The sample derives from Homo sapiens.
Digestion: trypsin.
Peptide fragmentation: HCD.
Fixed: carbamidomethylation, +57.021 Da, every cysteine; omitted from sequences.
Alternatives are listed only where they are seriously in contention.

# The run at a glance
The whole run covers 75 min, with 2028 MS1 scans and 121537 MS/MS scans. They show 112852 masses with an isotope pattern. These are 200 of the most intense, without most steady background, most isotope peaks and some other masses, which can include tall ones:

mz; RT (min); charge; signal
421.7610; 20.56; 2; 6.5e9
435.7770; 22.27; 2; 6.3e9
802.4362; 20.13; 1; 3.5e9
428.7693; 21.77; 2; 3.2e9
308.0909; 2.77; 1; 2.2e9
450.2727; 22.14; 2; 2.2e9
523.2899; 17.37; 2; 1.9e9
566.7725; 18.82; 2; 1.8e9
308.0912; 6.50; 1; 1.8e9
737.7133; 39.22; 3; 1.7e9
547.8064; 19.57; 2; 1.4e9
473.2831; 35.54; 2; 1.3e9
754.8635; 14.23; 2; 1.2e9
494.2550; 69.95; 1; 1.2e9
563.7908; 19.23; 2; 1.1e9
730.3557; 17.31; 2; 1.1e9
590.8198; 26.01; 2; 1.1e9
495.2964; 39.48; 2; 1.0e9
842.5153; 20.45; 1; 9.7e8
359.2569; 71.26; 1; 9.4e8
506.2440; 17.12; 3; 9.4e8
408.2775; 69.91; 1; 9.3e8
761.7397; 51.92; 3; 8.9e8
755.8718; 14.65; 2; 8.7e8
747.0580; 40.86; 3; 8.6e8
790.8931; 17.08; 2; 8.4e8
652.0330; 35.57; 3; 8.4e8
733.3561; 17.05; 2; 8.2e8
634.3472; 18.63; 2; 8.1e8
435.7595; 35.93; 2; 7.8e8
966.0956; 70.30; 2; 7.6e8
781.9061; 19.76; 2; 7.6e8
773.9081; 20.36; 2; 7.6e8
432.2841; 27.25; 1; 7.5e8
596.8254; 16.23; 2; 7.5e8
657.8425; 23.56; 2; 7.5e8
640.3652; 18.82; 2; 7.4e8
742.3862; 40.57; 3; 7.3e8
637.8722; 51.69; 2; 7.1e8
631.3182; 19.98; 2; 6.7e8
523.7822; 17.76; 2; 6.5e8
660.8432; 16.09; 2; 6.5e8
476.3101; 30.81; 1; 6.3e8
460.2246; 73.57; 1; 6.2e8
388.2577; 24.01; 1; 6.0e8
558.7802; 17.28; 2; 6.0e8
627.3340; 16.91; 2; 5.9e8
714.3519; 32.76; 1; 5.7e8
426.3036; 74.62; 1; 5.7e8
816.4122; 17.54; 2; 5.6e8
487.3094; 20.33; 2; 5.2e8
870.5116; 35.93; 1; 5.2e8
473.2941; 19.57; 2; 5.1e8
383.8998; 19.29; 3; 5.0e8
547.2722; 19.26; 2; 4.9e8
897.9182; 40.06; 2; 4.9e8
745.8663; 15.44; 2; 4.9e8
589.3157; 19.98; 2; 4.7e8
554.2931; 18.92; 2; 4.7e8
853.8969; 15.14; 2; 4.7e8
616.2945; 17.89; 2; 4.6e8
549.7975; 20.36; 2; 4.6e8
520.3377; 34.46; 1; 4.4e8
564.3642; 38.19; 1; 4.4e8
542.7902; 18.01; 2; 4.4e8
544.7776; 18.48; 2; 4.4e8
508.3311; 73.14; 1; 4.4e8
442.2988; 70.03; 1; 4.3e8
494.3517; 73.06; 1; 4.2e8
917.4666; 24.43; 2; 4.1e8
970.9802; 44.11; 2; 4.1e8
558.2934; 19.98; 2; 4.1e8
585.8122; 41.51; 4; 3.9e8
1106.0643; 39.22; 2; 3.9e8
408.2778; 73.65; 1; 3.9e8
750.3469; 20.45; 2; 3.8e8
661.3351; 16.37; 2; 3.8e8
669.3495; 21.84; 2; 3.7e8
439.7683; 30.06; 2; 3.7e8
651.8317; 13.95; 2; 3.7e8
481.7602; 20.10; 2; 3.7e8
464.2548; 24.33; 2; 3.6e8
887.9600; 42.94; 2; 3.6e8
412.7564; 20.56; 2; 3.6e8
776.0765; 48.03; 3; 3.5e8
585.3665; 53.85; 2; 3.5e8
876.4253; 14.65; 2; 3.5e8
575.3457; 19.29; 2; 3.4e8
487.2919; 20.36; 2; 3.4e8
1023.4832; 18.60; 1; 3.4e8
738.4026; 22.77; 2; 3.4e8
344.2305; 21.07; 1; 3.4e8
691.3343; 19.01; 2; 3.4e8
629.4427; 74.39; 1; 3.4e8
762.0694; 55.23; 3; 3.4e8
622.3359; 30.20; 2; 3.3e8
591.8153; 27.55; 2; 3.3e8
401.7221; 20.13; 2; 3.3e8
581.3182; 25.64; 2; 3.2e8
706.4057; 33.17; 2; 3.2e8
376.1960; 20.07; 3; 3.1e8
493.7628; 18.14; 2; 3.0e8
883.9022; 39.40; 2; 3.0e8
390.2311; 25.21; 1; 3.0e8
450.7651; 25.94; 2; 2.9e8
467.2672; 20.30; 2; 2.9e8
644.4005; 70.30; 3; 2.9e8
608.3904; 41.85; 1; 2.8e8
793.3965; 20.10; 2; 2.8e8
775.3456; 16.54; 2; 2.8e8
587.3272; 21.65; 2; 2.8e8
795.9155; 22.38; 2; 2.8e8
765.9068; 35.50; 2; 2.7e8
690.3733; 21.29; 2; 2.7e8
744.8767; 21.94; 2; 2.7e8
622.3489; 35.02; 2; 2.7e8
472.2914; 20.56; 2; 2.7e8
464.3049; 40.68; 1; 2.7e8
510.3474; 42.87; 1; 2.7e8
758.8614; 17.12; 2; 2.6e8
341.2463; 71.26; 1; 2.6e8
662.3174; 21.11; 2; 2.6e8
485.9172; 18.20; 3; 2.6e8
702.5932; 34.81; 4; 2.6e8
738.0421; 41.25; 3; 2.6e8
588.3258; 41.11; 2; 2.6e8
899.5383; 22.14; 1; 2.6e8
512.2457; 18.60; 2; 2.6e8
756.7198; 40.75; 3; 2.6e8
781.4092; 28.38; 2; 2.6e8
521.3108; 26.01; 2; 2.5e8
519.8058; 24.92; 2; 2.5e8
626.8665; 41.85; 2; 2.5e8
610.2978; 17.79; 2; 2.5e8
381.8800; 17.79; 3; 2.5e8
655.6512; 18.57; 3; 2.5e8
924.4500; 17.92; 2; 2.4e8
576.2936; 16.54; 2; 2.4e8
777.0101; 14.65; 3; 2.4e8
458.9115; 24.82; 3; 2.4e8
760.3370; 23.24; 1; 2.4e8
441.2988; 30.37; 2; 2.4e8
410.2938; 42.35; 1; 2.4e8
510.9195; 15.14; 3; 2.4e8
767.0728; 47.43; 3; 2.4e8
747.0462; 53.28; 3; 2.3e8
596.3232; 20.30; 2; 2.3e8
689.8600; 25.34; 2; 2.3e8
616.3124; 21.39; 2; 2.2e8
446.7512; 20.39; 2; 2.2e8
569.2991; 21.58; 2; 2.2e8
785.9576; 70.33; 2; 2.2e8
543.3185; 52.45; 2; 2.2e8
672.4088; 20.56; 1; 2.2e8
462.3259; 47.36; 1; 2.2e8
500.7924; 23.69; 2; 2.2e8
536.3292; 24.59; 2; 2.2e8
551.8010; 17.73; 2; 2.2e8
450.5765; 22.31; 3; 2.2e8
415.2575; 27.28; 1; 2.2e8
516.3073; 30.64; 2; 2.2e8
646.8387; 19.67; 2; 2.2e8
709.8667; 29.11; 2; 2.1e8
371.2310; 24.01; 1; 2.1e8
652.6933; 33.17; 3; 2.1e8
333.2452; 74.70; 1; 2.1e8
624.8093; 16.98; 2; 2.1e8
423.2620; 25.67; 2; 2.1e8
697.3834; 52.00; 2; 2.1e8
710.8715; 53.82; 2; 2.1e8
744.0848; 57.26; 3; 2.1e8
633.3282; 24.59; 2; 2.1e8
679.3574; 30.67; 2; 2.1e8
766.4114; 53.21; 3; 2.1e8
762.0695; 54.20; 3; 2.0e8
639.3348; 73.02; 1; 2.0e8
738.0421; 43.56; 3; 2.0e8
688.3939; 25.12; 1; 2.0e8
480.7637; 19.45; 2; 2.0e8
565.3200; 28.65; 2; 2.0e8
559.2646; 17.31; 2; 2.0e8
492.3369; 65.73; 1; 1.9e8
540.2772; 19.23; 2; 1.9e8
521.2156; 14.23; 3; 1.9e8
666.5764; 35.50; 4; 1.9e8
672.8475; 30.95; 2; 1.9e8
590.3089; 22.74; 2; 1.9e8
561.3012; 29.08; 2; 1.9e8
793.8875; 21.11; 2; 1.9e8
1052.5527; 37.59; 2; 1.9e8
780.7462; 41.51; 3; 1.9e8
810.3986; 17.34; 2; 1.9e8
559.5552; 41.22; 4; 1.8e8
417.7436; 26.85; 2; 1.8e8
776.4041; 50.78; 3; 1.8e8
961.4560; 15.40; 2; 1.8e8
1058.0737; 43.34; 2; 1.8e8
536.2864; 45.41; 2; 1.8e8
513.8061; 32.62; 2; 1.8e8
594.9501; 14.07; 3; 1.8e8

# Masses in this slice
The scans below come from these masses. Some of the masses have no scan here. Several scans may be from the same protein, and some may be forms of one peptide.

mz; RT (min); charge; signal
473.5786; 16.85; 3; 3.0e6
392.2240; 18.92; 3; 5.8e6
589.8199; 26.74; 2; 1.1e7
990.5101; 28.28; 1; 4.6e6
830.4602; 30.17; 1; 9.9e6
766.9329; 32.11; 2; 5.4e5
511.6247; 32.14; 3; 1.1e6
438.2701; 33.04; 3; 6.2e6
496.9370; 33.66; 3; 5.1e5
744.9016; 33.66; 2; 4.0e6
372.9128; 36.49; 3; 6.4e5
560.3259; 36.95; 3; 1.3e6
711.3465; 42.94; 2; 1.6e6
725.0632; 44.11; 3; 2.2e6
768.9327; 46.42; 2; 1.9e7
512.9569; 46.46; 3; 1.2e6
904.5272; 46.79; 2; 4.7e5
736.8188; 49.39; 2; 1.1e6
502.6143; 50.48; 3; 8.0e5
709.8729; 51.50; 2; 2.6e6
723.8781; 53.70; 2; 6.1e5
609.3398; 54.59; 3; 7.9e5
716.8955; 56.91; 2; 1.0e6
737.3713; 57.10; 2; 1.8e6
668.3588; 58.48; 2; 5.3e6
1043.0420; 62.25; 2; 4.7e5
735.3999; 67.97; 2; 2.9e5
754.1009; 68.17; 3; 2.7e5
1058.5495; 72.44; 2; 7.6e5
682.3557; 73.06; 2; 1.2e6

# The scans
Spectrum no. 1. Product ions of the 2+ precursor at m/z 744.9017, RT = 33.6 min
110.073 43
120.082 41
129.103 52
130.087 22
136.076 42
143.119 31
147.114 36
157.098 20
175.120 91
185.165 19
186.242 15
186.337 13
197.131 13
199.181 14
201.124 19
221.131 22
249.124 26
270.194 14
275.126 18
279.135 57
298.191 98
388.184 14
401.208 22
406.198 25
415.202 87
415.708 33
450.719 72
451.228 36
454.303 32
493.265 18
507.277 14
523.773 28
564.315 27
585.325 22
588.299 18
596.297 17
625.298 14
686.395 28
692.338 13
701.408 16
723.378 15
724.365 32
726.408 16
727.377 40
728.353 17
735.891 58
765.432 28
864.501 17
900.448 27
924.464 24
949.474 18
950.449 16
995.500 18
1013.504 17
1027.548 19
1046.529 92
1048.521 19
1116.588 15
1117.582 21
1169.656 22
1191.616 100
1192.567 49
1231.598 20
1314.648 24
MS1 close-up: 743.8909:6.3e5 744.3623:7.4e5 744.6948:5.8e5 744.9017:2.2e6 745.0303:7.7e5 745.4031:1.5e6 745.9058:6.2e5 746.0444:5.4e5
Ranked matches:
* (fo)-LRPVAAEVYGTER [less likely, 30%]
Source protein: Lactotransferrin (LTF, P02788), if the peptide is right
Assignments:
136.08	imm(Y)
175.12	y1
270.19	a2
298.19	b2
388.18	y3-NH3
596.30	y11²⁺
625.30	y5
724.37	y6
735.89	prec-H2O²⁺
765.43	b7
864.50	b8
924.46	y8
995.50	y9
1027.55	b9
1191.62	y11
1314.65	b12

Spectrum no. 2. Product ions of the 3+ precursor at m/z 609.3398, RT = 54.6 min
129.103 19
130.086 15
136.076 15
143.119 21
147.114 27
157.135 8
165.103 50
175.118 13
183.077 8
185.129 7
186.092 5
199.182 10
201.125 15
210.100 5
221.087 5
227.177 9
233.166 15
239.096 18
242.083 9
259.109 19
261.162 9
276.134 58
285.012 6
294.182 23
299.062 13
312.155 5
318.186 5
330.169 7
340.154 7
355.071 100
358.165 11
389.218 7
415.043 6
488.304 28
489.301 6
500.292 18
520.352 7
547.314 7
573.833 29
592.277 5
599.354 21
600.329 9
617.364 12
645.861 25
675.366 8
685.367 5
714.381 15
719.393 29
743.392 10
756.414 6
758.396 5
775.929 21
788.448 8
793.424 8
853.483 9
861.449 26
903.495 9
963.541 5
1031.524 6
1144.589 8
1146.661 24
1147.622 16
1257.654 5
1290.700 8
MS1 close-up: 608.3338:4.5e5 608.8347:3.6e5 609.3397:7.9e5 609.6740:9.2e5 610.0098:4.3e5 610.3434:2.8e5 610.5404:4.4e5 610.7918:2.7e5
Ranked matches:
* FQLFGSPSGQK(me)DLLFK [more likely than not, 75%]
* FQLFGSPSGQKD(me)LLFK [less likely, 10%]
Too few site-determining ions to place the modification firmly.
Source protein: Lactotransferrin (LTF, P02788)
Assignments (first sequence):
129.10	y1-H2O
130.09	y1-NH3
147.11	y1
259.11	b2-NH3
276.13	b2
294.18	y2
318.19	y5²⁺
389.22	b3
520.35	y4
573.83	y10²⁺
617.36	y5-H2O
645.86	y12²⁺
719.39	y13²⁺
758.40	b14-NH3²⁺
775.93	y14²⁺
1146.66	y10
1290.70	y12

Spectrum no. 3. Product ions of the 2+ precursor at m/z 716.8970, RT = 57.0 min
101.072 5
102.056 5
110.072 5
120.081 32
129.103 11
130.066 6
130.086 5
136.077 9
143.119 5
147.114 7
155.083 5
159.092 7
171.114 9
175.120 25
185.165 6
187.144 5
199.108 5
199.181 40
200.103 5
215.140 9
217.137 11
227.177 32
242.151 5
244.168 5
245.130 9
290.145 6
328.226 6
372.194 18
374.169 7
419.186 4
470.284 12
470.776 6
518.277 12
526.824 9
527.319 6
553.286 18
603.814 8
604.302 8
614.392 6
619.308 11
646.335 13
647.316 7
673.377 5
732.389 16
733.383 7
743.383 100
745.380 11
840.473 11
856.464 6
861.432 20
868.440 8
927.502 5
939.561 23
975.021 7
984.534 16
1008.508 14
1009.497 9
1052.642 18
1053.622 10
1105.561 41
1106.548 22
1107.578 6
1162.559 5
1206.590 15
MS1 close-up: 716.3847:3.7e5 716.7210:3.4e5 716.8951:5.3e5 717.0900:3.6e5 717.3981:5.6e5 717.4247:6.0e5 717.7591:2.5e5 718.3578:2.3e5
Ranked matches:
* LITPFELTVEDR [almost certain, 99%]
Source protein: FRAS1-related extracellular matrix protein 2 (FREM2, Q5SZK8)
Assignments:
102.06	imm(E)
120.08	imm(F)
175.12	y1
199.18	a2
227.18	b2
290.15	y2
328.23	b3
419.19	y3
553.29	y9²⁺
603.81	y10²⁺
619.31	y5
732.39	y6
861.43	y7
1008.51	y8
1105.56	y9
1206.59	y10

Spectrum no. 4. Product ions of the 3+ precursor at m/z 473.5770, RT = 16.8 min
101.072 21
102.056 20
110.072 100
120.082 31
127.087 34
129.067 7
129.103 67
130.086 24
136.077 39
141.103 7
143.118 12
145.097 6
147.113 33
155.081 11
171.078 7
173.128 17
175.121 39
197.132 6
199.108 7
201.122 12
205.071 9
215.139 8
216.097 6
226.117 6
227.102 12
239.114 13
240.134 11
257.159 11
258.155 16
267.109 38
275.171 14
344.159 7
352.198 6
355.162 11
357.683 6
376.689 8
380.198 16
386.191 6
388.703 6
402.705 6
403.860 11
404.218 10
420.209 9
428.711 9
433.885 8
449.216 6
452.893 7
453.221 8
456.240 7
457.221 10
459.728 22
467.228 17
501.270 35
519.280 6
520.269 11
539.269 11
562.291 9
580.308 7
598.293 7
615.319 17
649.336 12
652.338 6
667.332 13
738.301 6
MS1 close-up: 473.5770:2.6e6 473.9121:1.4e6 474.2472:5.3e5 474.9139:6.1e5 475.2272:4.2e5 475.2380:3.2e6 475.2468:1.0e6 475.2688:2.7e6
Ranked matches:
* (fo)-THLSLSHNPEQK [more likely than not, 75%]
* T(fo)HLSLSHNPEQK [less likely, 5%]
Too few site-determining ions to place the modification firmly.
Source protein: C-1-tetrahydrofolate synthase, cytoplasmic (MTHFD1, P11586), if the peptide is right
Assignments (first sequence):
101.07	imm(Q)
102.06	a1
110.07	imm(H)
129.10	y1-H2O
130.09	y1-NH3
147.11	y1
199.11	internal-PE-CO
227.10	internal-PE
239.11	a2
267.11	b2
275.17	y2
352.20	a3
355.16	internal-PEQ
376.69	y6²⁺
380.20	b3
402.71	b7²⁺
404.22	y3
420.21	y7²⁺
449.22	b4-H2O
459.73	b8²⁺
467.23	b4
501.27	y4
520.27	y9²⁺
562.29	b5-H2O
580.31	b5
598.29	y5-NH3
615.32	y5
649.34	b6-H2O
667.33	b6

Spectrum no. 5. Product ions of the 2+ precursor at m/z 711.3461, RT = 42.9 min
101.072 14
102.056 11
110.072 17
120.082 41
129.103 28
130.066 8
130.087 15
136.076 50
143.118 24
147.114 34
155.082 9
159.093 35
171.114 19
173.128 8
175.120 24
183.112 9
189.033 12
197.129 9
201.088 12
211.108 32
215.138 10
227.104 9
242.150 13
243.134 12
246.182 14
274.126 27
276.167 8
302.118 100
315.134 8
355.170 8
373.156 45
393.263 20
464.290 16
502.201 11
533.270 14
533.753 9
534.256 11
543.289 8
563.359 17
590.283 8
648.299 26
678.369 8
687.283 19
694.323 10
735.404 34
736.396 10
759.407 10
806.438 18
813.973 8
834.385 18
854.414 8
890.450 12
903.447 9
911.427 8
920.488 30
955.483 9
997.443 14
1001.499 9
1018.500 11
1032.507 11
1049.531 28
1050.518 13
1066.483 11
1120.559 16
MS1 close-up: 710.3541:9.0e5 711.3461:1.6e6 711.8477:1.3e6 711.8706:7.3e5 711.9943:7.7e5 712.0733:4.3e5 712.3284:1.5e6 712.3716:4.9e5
Ranked matches:
* (fo)-CLAENAGDVAFVK [highly likely, 90%]
Source protein: Lactotransferrin (LTF, P02788)
Assignments:
102.06	imm(E)
120.08	imm(F)
129.10	y1-H2O
130.09	y1-NH3
143.12	internal-VA-CO
147.11	y1
171.11	internal-VA
189.03	b1
201.09	internal-AE
246.18	y2
274.13	a2
302.12	b2
373.16	b3
464.29	y4
502.20	b4
563.36	y5
687.28	b6
735.40	y7
806.44	y8
903.45	y9-NH3
920.49	y9
1032.51	y10-NH3
1049.53	y10
1120.56	y11

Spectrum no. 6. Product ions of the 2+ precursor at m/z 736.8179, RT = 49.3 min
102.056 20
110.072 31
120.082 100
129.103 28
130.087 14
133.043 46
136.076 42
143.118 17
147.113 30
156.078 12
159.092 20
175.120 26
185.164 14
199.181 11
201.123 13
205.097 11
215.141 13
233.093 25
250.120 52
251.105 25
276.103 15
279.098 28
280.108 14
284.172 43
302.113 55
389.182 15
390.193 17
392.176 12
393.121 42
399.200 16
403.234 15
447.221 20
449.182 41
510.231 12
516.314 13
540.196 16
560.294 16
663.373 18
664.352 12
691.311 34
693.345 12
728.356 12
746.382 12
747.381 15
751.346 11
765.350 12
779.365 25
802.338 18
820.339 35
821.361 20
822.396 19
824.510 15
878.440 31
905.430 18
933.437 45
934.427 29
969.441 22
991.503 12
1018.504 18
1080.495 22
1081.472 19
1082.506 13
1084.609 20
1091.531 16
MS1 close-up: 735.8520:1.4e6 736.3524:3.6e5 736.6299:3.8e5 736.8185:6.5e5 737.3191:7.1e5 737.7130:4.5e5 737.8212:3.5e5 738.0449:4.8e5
Ranked matches:
* (fo)-GFCFLEYEDHK [highly likely, 90%]
Source protein: Heterogeneous nuclear ribonucleoprotein R (HNRNPR, O43390) (or a close relative)
Assignments:
102.06	imm(E)
110.07	imm(H)
120.08	imm(F)
129.10	y1-H2O
130.09	y1-NH3
133.04	imm(C(cam))
136.08	imm(Y)
147.11	y1
205.10	a2
233.09	b2
284.17	y2
393.12	b3
399.20	y3
510.23	y4-H2O
540.20	b4
691.31	y5
802.34	y6-H2O
820.34	y6
933.44	y7
1080.50	y8

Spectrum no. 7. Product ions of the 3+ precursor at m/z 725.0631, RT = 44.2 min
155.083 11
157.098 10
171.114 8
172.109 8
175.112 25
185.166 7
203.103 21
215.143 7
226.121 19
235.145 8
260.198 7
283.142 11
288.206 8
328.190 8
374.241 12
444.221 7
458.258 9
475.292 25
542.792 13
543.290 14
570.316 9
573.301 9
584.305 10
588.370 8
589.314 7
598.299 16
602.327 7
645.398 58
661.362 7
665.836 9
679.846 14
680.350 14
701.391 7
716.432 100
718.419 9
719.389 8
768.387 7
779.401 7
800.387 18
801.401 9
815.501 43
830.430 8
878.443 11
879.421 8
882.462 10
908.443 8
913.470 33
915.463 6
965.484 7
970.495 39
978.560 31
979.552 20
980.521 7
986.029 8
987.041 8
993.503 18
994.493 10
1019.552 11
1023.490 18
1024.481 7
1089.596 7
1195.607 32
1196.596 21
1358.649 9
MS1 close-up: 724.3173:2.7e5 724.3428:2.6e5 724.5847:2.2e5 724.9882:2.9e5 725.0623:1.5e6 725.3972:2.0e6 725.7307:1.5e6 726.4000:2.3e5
Ranked matches:
* TTYEK(me)YLGPQYVAGITNLK [more likely than not, 70%]
* TTYE(me)KYLGPQYVAGITNLK [less likely, 20%]
Too few site-determining ions to place the modification firmly.
Source protein: Lactotransferrin (LTF, P02788)
Assignments (first sequence):
155.08	internal-GP
171.11	internal-LG
203.10	b2
226.12	internal-PQ
260.20	y2
283.14	internal-GPQ
374.24	y3
458.26	y4-NH3
475.29	y4
588.37	y5
598.30	b10²⁺
645.40	y6
679.85	b11²⁺
680.35	b11²⁺ isotope
716.43	y7
719.39	prec-NH3³⁺
800.39	b6
815.50	y8
913.47	b7
970.50	b8
978.56	y9
986.03	y17²⁺
1089.60	y10-NH3
1195.61	b10
1358.65	b11

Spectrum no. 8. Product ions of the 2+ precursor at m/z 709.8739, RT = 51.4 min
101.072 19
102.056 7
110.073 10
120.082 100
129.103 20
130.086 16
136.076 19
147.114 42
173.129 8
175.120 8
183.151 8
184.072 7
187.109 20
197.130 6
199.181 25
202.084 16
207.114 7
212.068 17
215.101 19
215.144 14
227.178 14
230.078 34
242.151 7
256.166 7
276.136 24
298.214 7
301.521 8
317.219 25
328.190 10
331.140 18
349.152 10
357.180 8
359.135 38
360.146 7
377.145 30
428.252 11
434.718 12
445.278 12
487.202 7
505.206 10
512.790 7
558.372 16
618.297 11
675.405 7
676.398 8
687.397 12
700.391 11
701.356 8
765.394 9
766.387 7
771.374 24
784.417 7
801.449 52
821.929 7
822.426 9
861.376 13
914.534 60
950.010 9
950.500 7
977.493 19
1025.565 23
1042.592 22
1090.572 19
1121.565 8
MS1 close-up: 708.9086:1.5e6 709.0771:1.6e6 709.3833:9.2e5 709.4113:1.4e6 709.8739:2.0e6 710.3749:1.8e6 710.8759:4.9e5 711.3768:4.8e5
Ranked matches:
* (fo)-GGSFQLNELQGLK [highly likely, 85%]
Source protein: Lactotransferrin (LTF, P02788)
Assignments:
101.07	imm(Q)
102.06	imm(E)
120.08	imm(F)
129.10	y1-H2O
130.09	y1-NH3
147.11	y1
202.08	a3
212.07	b3-H2O
230.08	b3
242.15	internal-QL
276.14	internal-FQ
317.22	y3
349.15	a4
357.18	internal-LNE
359.14	b4-H2O
377.15	b4
428.25	y4-NH3
445.28	y4
505.21	b5
512.79	y9-H2O²⁺
701.36	prec-NH3²⁺
784.42	y7-NH3
801.45	y7
861.38	b8
914.53	y8
1025.57	y9-NH3
1042.59	y9

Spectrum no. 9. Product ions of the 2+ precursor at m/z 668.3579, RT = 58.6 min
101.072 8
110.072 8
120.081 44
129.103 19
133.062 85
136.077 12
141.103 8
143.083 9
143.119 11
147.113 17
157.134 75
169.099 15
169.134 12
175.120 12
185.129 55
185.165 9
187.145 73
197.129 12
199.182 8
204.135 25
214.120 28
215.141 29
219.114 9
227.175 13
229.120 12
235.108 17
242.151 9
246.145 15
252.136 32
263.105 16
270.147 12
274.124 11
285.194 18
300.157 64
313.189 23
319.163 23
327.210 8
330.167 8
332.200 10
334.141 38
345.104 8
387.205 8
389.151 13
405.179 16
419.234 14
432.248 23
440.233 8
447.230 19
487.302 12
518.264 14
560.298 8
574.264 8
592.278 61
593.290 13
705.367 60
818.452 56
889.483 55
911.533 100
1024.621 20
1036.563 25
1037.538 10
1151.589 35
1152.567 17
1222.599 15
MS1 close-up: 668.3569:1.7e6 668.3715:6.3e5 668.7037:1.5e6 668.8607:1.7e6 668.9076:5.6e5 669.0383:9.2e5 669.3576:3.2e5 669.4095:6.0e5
Ranked matches:
* LADFALLCLDGK [almost certain, 99%]
Source protein: Lactotransferrin (LTF, P02788)
Assignments:
120.08	imm(F)
129.10	y1-H2O
147.11	y1
157.13	a2
185.13	b2
199.18	internal-LL-CO
204.14	y2
219.11	internal-FA
227.18	internal-LL
229.12	internal-LD
235.11	internal-DF-CO
263.11	internal-DF
274.12	internal-LC
300.16	b3
319.16	y3
332.20	internal-FAL
334.14	internal-ADF
387.21	internal-LLC
389.15	internal-CLD
405.18	internal-ADFA
419.23	a4
432.25	y4
447.23	b4
518.26	b5
574.26	y5-H2O
592.28	y5
705.37	y6
818.45	y7
889.48	y8
1036.56	y9
1151.59	y10
Another precursor seems to contribute: AAAVLPVLDLAQR/2 at m/z 668.91, with b2 143.08, y1 175.12, b3 214.12, b4 313.19, y4 487.30, y8 911.53, y9 1024.62

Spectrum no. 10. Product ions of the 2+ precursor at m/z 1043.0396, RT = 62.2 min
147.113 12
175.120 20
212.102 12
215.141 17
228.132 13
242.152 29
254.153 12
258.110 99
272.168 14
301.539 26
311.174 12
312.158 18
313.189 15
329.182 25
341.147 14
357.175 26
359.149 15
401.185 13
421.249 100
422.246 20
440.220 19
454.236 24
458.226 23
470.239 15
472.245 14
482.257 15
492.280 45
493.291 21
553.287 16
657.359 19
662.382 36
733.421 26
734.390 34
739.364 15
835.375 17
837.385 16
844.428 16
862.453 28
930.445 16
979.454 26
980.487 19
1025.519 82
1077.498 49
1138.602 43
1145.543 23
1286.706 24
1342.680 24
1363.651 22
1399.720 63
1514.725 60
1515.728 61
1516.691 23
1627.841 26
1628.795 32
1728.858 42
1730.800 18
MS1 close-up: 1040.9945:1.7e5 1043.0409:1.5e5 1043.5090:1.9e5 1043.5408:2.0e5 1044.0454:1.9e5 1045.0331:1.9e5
Ranked matches: none found

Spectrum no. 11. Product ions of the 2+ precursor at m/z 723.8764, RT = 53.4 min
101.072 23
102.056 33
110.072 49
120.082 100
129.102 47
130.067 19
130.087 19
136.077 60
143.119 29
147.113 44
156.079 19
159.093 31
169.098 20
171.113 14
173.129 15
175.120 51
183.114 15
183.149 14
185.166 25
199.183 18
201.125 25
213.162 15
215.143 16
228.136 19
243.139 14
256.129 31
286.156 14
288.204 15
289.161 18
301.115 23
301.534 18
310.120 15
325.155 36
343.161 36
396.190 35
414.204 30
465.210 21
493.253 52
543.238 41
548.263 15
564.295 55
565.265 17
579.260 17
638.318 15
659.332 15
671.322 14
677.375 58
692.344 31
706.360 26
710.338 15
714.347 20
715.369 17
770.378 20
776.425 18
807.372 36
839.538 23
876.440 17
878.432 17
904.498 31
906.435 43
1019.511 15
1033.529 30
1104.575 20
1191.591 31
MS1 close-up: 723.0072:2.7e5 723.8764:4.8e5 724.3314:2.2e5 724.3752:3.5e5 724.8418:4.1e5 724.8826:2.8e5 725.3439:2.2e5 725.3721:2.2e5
Ranked matches:
* (fo)-GAVSAEQVIAGFNR [highly likely, 90%]
Source protein: Prefoldin subunit 2 (PFDN2, Q9UHV9)
Assignments:
101.07	imm(Q)
102.06	imm(E)
120.08	imm(F)
143.12	internal-AV-CO
171.11	internal-AV
175.12	y1
185.17	internal-VI-CO
213.16	internal-VI
228.14	a3
256.13	b3
289.16	y2
325.16	b4-H2O
343.16	b4
396.19	b5-H2O
414.20	b5
493.25	y4
543.24	b6
564.30	y5
677.38	y6
715.37	prec-NH3²⁺
770.38	b8
904.50	y8
1033.53	y9
1104.58	y10
1191.59	y11

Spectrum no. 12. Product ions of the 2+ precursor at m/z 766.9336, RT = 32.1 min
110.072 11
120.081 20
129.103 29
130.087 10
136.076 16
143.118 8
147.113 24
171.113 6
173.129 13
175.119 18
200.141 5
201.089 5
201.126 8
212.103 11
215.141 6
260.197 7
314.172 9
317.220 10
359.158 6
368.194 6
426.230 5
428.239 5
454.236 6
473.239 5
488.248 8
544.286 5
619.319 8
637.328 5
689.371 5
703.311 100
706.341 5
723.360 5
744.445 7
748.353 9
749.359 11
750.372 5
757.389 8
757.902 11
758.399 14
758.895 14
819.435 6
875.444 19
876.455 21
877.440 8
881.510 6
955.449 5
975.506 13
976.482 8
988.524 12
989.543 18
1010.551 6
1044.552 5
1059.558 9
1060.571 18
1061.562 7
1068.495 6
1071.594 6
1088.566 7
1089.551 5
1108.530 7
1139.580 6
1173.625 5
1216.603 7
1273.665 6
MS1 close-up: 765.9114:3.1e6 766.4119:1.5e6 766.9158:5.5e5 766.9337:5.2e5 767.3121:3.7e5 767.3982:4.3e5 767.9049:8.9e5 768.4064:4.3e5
Compared with scan 8, this peptide measures about 114.12 Da heavier. Shared peaks include scan 8's y1 and y3. Moved by the same mass: that scan's b5 to 619.32 (b6 here), b8 to 975.51 (b9 here).
Ranked matches:
* K(me)GGSFQLNELQGLK [highly likely, 85%]
Source protein: Lactotransferrin (LTF, P02788)
Assignments:
120.08	imm(F)
129.10	y1-H2O
130.09	y1-NH3
147.11	y1
200.14	b2
260.20	y2
317.22	y3
488.25	b9²⁺
619.32	b6
637.33	b12²⁺
758.40	prec-NH3²⁺
758.90	prec-NH3²⁺ isotope
975.51	b9
1088.57	b10
1273.67	b12

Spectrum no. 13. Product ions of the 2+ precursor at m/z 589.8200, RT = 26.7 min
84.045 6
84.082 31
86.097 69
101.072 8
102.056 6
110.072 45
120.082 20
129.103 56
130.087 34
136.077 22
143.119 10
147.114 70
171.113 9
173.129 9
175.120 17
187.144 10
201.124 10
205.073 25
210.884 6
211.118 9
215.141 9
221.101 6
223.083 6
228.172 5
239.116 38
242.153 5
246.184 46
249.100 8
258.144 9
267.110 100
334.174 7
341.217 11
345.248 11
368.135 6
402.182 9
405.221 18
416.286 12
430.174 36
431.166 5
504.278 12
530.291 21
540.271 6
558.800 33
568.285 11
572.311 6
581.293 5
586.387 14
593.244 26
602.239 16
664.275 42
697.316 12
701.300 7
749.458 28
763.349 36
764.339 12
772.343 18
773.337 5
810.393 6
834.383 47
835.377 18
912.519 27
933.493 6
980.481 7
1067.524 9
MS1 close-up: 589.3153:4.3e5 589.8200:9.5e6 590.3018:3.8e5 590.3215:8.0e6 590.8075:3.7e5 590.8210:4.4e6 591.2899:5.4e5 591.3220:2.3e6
Ranked matches:
* (fo)-THYYAVAVVK [highly likely, 90%]
Source protein: Lactotransferrin (LTF, P02788)
Assignments:
84.08	imm(K-NH3)
102.06	a1
110.07	imm(H)
129.10	y1-H2O
130.09	y1-NH3
136.08	imm(Y)
143.12	internal-AV-CO
147.11	y1
171.11	internal-AV
228.17	y2-H2O
239.12	a2
242.15	internal-AVA
246.18	y2
249.10	b2-H2O
267.11	b2
341.22	internal-AVAV
345.25	y3
402.18	a3
416.29	y4
430.17	b3
581.29	prec-NH3²⁺
586.39	y6
593.24	b4
664.28	b5
749.46	y7
763.35	b6
834.38	b7
912.52	y8

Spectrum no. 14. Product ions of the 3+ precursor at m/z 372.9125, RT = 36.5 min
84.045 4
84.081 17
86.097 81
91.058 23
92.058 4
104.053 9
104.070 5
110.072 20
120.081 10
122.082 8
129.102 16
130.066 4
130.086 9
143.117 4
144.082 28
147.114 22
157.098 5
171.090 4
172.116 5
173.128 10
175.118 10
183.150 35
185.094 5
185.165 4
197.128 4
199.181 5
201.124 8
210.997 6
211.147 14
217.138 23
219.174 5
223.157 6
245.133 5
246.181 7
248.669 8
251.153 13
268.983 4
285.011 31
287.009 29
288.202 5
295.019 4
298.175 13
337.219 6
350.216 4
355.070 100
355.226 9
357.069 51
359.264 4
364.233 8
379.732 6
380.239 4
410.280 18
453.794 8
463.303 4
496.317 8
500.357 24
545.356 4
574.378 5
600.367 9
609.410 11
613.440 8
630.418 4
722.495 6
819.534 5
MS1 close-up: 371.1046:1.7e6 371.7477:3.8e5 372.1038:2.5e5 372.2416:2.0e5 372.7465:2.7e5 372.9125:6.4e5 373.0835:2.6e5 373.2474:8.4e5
Ranked matches:
* PLSPILHIVK [almost certain, 99%]
Source protein: Protein transport protein Sec24B (SEC24B, O95487)
Assignments:
84.08	imm(K-NH3)
86.10	imm(L/I)
110.07	imm(H)
129.10	y1-H2O
130.09	y1-NH3
147.11	y1
183.15	a2
211.15	b2
246.18	y2
248.67	y4²⁺
298.18	b3
359.26	y3
364.23	internal-ILH
379.73	b7²⁺
410.28	y7²⁺
453.79	y8²⁺
463.30	internal-LHIV
496.32	y4
609.41	y5
722.50	y6
819.53	y7

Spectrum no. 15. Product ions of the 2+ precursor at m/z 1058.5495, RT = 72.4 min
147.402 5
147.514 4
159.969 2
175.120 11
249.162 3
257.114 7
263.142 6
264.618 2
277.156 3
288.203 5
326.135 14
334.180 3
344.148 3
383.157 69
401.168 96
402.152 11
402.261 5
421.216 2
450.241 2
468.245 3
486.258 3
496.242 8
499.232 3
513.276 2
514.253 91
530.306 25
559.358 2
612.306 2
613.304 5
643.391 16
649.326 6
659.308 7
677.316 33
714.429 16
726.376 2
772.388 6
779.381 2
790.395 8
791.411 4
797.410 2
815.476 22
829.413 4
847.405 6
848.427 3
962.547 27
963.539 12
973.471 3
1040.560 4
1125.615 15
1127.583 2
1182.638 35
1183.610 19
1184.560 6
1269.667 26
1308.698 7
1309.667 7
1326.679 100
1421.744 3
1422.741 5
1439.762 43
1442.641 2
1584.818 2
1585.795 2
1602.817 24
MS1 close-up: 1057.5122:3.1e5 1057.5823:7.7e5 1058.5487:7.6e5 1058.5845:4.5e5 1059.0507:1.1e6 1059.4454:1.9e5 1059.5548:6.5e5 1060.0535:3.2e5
Ranked matches:
* (fo)-IDSGLYLGSGYFTAIQNLR [highly likely, 85%]
Source protein: Lactotransferrin (LTF, P02788)
Assignments:
175.12	y1
249.16	internal-LY-CO
257.11	b2
277.16	internal-LY
288.20	y2
326.14	b3-H2O
334.18	internal-GLY
344.15	b3
383.16	b4-H2O
401.17	b4
486.26	a5
496.24	b5-H2O
513.28	y4-NH3
514.25	b5
530.31	y4
643.39	y5
659.31	b6-H2O
677.32	b6
714.43	y6
772.39	b7-H2O
790.40	b7
815.48	y7
829.41	b8-H2O
962.55	y8
973.47	b10-H2O
1125.62	y9
1182.64	y10
1269.67	y11
1309.67	y12-NH3
1326.68	y12
1421.74	y13-H2O
1422.74	y13-NH3
1439.76	y13
1584.82	y14-H2O
1585.80	y14-NH3
1602.82	y14

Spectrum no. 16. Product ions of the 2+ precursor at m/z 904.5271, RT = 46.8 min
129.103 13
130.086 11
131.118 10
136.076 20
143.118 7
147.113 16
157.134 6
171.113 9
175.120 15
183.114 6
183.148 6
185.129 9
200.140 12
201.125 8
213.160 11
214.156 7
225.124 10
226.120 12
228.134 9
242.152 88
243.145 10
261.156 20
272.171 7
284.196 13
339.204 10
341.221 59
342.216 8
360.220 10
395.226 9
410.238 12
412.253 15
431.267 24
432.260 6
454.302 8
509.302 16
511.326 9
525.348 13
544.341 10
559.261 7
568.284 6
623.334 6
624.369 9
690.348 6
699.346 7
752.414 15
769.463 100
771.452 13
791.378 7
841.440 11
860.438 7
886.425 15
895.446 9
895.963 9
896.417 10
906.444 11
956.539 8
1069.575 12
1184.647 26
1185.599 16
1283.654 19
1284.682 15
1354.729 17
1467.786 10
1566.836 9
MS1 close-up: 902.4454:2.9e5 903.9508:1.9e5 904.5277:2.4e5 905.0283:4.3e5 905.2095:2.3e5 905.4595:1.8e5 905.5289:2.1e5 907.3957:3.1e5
Ranked matches:
* IQVLAVDNSVPQIAVNK [almost certain, 99%]
Source protein: FRAS1-related extracellular matrix protein 2 (FREM2, Q5SZK8)
Assignments:
129.10	y1-H2O
130.09	y1-NH3
143.12	internal-AV-CO
147.11	y1
157.13	internal-LA-CO
171.11	internal-AV
185.13	internal-LA
200.14	internal-QV-CO
213.16	internal-VL
214.16	a2
225.12	b2-NH3
226.12	internal-PQ
228.13	internal-QV
242.15	b2
243.15	y2-H2O
261.16	y2
284.20	internal-VLA
339.20	internal-PQI
341.22	b3
342.22	y3-H2O
360.22	y3
410.24	internal-PQIA
431.27	y4
454.30	b4
525.35	b5
544.34	y5
769.46	y7
1184.65	y11
1354.73	y13

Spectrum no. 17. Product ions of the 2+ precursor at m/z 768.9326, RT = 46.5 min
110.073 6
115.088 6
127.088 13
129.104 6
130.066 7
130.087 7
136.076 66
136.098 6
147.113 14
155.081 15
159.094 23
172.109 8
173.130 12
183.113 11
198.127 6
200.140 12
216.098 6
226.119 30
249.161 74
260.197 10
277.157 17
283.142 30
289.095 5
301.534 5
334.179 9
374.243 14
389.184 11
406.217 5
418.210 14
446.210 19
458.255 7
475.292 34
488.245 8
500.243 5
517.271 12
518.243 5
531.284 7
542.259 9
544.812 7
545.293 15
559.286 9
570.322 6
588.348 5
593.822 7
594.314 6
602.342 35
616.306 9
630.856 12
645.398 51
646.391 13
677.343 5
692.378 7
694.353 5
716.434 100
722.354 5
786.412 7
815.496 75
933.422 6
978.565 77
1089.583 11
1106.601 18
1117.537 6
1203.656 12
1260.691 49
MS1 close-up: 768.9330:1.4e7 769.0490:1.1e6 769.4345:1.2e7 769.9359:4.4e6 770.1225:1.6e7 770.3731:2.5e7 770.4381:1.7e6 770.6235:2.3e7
Ranked matches:
* YLGPQYVAGITNLK [almost certain, 99%]
Source protein: Lactotransferrin (LTF, P02788)
Assignments:
127.09	internal-GP-CO
129.10	y1-H2O
130.09	y1-NH3
136.08	imm(Y)
147.11	y1
155.08	internal-GP
198.13	internal-PQ-CO
216.10	internal-TN
226.12	internal-PQ
249.16	a2
260.20	y2
277.16	b2
283.14	internal-GPQ
334.18	b3
374.24	y3
389.18	internal-PQY
458.26	y4-NH3
475.29	y4
542.26	b5-NH3
544.81	y10-H2O²⁺
545.29	y10-NH3²⁺
559.29	b5
593.82	y11-NH3²⁺
602.34	y11²⁺
630.86	y12²⁺
645.40	y6
716.43	y7
722.35	b6
815.50	y8
978.57	y9
1089.58	y10-NH3
1106.60	y10
1203.66	y11
1260.69	y12

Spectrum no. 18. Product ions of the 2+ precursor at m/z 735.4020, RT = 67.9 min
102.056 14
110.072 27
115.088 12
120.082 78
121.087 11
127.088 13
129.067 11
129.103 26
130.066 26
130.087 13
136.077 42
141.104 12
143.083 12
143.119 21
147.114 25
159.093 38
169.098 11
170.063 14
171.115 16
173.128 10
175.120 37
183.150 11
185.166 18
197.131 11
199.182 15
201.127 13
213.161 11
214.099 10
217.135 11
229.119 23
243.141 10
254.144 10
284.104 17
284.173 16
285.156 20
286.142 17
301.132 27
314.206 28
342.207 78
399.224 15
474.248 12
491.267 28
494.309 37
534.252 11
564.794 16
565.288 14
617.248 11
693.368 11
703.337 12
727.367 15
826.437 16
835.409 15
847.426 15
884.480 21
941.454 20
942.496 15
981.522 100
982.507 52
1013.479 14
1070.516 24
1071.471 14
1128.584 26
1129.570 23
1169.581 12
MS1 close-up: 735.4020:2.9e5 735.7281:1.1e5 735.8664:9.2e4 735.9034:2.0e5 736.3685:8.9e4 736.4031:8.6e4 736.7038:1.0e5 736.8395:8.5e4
Ranked matches:
* (fo)-SLIFPNFEPLHK [more likely than not, 80%]
* S(fo)LIFPNFEPLHK [less likely, 5%]
Too few site-determining ions to place the modification firmly.
Source protein: FERM, ARHGEF and pleckstrin domain-containing protein 1 (FARP1, Q9Y4F1)
Assignments (first sequence):
102.06	imm(E)
110.07	imm(H)
120.08	imm(F)
121.09	imm(F) isotope
129.10	y1-H2O
130.09	y1-NH3
147.11	y1
201.13	a2
229.12	b2
284.17	y2
314.21	a3
342.21	b3
491.27	y8²⁺
494.31	y4
564.79	y9²⁺
847.43	b7
884.48	y7
981.52	y8
1128.58	y9
1169.58	b10-NH3

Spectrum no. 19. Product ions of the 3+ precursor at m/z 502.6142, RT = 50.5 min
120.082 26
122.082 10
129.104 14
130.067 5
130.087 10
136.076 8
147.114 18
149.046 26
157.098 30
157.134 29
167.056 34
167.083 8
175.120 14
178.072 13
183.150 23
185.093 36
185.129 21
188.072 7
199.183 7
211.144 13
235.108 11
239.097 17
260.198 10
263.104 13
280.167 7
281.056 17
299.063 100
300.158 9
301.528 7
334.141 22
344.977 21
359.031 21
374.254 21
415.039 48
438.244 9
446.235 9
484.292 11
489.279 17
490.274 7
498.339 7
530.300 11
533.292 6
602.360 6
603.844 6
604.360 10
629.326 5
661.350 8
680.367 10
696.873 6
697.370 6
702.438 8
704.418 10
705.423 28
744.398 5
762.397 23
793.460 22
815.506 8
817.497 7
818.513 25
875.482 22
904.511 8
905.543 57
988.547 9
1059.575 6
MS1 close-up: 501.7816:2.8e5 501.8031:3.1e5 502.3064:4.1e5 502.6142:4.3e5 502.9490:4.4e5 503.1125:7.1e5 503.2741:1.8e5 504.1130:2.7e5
Compared with scan 9, this peptide measures about 170.12 Da heavier. The peaks in common include that scan's b2 and b3. Shifted by that mass: that scan's y2 to 374.25 (y3 here), y3 to 489.28 (y4 here), y4 to 602.36 (y5 here), y5 to 762.40 (y6 here), y6 to 875.48 (y7 here).
Ranked matches:
* LADFALLCLDGK(me)R [highly likely, 85%]
Source protein: Lactotransferrin (LTF, P02788)
Assignments:
120.08	imm(F)
157.13	a2
175.12	y1
185.13	b2
300.16	b3
334.14	internal-ADF
374.25	y3
438.24	y7²⁺
489.28	y4
530.30	y9²⁺
602.36	y5
603.84	y10²⁺
661.35	y11²⁺
696.87	y12²⁺
697.37	y12²⁺ isotope
762.40	y6
875.48	y7
988.55	y8

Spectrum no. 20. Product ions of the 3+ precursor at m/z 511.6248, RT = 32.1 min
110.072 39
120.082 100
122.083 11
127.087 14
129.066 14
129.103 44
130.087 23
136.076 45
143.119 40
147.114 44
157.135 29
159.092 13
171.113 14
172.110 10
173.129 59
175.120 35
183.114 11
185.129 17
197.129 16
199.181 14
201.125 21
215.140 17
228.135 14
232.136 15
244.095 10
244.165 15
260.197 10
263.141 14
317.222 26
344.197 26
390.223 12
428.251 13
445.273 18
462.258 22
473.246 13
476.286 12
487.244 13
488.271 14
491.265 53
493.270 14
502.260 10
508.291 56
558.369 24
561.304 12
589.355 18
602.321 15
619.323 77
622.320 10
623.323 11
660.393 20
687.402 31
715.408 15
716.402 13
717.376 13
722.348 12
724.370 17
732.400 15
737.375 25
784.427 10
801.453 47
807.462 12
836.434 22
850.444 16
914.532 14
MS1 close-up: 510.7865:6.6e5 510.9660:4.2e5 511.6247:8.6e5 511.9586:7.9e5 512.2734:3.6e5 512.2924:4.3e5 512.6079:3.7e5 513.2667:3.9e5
Same neutral mass as scan 12, at another charge and at about the same time. The peaks in common include scan 12's b6, y1, y2 and y3.
Ranked matches:
* K(me)GGSFQLNELQGLK [highly likely, 90%]
Source protein: Lactotransferrin (LTF, P02788)
Assignments:
120.08	imm(F)
129.10	y1-H2O
130.09	y1-NH3
147.11	y1
183.11	b2-NH3
260.20	y2
317.22	y3
344.20	b4
428.25	y4-NH3
445.27	y4
473.25	b5-H2O
491.27	b5
558.37	y5
619.32	b6
687.40	y6
732.40	b7
784.43	y7-NH3
801.45	y7
914.53	y8

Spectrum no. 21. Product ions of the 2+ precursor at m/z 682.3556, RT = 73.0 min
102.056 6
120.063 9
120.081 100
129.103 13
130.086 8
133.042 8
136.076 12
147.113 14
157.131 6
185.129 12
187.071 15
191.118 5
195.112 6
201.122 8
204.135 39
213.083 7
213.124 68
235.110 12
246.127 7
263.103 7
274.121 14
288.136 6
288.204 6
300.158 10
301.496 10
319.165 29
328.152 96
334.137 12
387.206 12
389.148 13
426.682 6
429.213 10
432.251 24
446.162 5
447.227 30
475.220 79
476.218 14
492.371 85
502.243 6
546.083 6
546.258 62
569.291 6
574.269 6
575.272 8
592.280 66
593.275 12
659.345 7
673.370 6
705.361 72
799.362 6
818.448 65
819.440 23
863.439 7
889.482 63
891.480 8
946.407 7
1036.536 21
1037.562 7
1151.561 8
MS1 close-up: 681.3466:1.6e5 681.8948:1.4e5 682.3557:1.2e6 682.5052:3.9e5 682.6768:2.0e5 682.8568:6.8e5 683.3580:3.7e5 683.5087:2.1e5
Relative to scan 9, the neutral mass is about 28.00 Da heavier. Shared peaks include scan 9's y1, y2, y3, y4, y5, y6, y7 and y8. Shifted by that mass: that scan's b2 to 213.12, b3 to 328.15, b4 to 475.22, b5 to 546.26.
Ranked matches:
* (fo)-LADFALLCLDGK [highly likely, 90%]
Source protein: Lactotransferrin (LTF, P02788)
Assignments:
120.08	imm(F)
129.10	y1-H2O
130.09	y1-NH3
147.11	y1
185.13	a2
187.07	internal-AD
195.11	b2-H2O
204.14	y2
213.12	b2
235.11	internal-DF-CO
246.13	internal-LC-CO
263.10	internal-DF
274.12	internal-LC
300.16	a3
319.17	y3
328.15	b3
387.21	internal-LLC
389.15	internal-CLD
432.25	y4
447.23	a4
475.22	b4
546.26	b5
574.27	y5-H2O
592.28	y5
659.35	b6
705.36	y6
818.45	y7
889.48	y8

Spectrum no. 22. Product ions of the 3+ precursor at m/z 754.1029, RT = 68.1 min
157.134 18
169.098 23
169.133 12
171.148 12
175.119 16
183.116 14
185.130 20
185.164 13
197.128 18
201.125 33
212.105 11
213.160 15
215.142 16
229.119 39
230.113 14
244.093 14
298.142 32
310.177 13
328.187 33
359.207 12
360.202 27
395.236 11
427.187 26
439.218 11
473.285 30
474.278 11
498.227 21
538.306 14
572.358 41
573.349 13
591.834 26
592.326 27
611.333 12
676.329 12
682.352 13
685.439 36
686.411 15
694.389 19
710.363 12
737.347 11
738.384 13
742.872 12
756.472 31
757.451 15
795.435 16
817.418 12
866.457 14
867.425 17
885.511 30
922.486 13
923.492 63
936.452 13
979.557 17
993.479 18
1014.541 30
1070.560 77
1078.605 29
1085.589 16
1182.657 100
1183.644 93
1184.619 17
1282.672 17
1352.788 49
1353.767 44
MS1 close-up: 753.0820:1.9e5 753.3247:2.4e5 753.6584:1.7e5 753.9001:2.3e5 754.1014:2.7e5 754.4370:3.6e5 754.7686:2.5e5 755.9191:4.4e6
Ranked matches:
* ALLSPGLAGAAGVPAEEAIVLANR [almost certain, 99%]
Source protein: FRAS1-related extracellular matrix protein 2 (FREM2, Q5SZK8)
Assignments:
157.13	a2
175.12	y1
185.13	b2
298.14	internal-PAE
360.20	y3
427.19	internal-PAEE
473.29	y4
572.36	y5
591.83	y11²⁺
685.44	y6
756.47	y7
885.51	y8
979.56	b12
1014.54	y9
1078.61	b13
1085.59	y10
1182.66	y11

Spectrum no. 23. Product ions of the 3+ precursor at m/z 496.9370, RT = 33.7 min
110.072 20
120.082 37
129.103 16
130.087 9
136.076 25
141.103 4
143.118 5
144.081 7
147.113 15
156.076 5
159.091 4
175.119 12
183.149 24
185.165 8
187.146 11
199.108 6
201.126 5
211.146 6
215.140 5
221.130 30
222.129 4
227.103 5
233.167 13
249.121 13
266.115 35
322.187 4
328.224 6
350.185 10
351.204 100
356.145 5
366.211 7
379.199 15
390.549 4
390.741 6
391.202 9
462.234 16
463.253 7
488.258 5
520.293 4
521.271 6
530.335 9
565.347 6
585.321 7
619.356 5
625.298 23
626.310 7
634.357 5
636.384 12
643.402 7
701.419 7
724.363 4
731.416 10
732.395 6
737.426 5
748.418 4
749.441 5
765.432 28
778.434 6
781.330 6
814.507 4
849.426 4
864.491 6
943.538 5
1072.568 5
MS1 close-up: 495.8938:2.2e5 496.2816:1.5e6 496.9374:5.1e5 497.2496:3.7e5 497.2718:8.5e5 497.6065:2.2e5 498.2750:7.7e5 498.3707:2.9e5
Ranked matches:
* (fo)-LRPVAAEVYGTER [about even, 50%]
Source protein: Lactotransferrin (LTF, P02788), if the peptide is right
Assignments:
136.08	imm(Y)
175.12	y1
462.23	y4
565.35	b5
619.36	b6-NH3
625.30	y5
636.38	b6
724.36	y6
765.43	b7
864.49	b8

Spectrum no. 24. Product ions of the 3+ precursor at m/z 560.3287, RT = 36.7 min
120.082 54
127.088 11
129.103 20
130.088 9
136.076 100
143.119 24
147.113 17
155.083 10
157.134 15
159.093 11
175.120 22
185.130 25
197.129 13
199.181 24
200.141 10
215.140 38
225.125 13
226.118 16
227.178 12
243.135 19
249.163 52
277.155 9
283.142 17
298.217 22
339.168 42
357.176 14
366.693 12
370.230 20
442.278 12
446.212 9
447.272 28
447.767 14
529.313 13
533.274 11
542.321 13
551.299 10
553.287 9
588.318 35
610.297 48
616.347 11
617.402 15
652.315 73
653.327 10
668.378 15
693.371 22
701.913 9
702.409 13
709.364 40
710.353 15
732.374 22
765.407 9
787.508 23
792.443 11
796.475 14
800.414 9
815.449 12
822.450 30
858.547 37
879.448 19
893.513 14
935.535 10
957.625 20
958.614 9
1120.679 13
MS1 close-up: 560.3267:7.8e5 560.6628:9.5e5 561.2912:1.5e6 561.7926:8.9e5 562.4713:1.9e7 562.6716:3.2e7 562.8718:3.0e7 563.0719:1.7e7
Compared with scan 17, this peptide measures about 142.11 Da heavier. Shared peaks include that scan's b2 and y1. Shifted by that mass: that scan's y4 to 617.40 (y5 here), y6 to 787.51 (y7 here), y7 to 858.55 (y8 here), y8 to 957.63 (y9 here), y9 to 1120.68 (y10 here).
Ranked matches:
* YLGPQYVAGITNLK(me)K [more likely than not, 70%]
Source protein: Lactotransferrin (LTF, P02788), if the peptide is right
Assignments:
129.10	y1-H2O
130.09	y1-NH3
136.08	imm(Y)
147.11	y1
249.16	a2
277.16	b2
283.14	internal-GPQ
617.40	y5
701.91	y13²⁺
702.41	y13²⁺ isotope
787.51	y7
858.55	y8
957.63	y9
1120.68	y10

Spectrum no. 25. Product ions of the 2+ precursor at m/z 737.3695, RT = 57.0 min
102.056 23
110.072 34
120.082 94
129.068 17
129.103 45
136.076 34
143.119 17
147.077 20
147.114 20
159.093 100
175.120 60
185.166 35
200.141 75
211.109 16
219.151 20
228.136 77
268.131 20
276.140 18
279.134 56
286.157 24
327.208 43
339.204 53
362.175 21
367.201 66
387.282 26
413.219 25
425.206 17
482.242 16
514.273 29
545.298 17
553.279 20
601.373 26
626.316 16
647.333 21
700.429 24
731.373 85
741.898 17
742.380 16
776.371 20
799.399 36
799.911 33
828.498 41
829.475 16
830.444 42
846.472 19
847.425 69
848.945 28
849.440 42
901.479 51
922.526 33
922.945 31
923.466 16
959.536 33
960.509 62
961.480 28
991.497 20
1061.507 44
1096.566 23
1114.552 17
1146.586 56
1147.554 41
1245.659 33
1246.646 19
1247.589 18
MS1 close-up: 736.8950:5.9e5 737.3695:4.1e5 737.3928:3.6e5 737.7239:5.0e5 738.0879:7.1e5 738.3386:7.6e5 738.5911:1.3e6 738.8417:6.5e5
Ranked matches:
* (fo)-VVWCAVGEQELR [highly likely, 85%]
Source protein: Lactotransferrin (LTF, P02788)
Assignments:
102.06	imm(E)
159.09	imm(W)
175.12	y1
413.22	b3
731.37	y6
830.44	y7
901.48	y8
1061.51	y9
1247.59	y10

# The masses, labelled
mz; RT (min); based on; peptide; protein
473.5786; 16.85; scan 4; (fo)-THLSLSHNPEQK (uncertain); MTHFD1, if the peptide is right
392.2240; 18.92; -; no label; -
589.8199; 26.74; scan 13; (fo)-THYYAVAVVK; LTF
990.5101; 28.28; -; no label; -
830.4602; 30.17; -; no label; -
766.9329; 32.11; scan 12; K(me)GGSFQLNELQGLK; LTF
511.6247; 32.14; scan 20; K(me)GGSFQLNELQGLK; LTF
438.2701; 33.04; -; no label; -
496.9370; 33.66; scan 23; (fo)-LRPVAAEVYGTER (uncertain); LTF, if the peptide is right
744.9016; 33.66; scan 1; (fo)-LRPVAAEVYGTER (only a guess); LTF, if the peptide is right
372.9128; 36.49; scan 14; PLSPILHIVK; SEC24B
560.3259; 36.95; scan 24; YLGPQYVAGITNLK(me)K (uncertain); LTF, if the peptide is right
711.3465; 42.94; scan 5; (fo)-CLAENAGDVAFVK; LTF
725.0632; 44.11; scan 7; TTYEK(me)YLGPQYVAGITNLK (site uncertain); LTF
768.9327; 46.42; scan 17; YLGPQYVAGITNLK; LTF
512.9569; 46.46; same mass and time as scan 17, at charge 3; YLGPQYVAGITNLK; LTF
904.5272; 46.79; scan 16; IQVLAVDNSVPQIAVNK; FREM2
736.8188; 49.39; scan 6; (fo)-GFCFLEYEDHK; HNRNPR (or a close relative)
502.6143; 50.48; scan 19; LADFALLCLDGK(me)R; LTF
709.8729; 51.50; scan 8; (fo)-GGSFQLNELQGLK; LTF
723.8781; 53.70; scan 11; (fo)-GAVSAEQVIAGFNR; PFDN2
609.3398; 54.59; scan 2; FQLFGSPSGQK(me)DLLFK (site uncertain); LTF
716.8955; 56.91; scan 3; LITPFELTVEDR; FREM2
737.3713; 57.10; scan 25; (fo)-VVWCAVGEQELR; LTF
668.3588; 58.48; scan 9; LADFALLCLDGK; LTF
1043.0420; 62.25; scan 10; no label; -
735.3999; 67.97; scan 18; (fo)-SLIFPNFEPLHK (site uncertain); FARP1
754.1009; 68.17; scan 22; ALLSPGLAGAAGVPAEEAIVLANR; FREM2
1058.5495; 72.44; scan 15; (fo)-IDSGLYLGSGYFTAIQNLR; LTF
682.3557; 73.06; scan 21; (fo)-LADFALLCLDGK; LTF

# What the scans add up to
- Scans 2, 5, 7, 8, 9, 12, 13, 15, 17, 19, 20, 21 and 25: 11 peptides of Lactotransferrin (LTF, P02788). These scans cover residues 109-132, 305-320, 333-351, 364-375, 553-565, 587-599 and 676-694 of its 710 residues. Scans 1, 23 and 24 may belong here too.
- Scans 3, 16 and 22: 3 peptides of FRAS1-related extracellular matrix protein 2 (FREM2, Q5SZK8). These scans cover residues 54-77, 1550-1561 and 1646-1662 of its 3169 residues.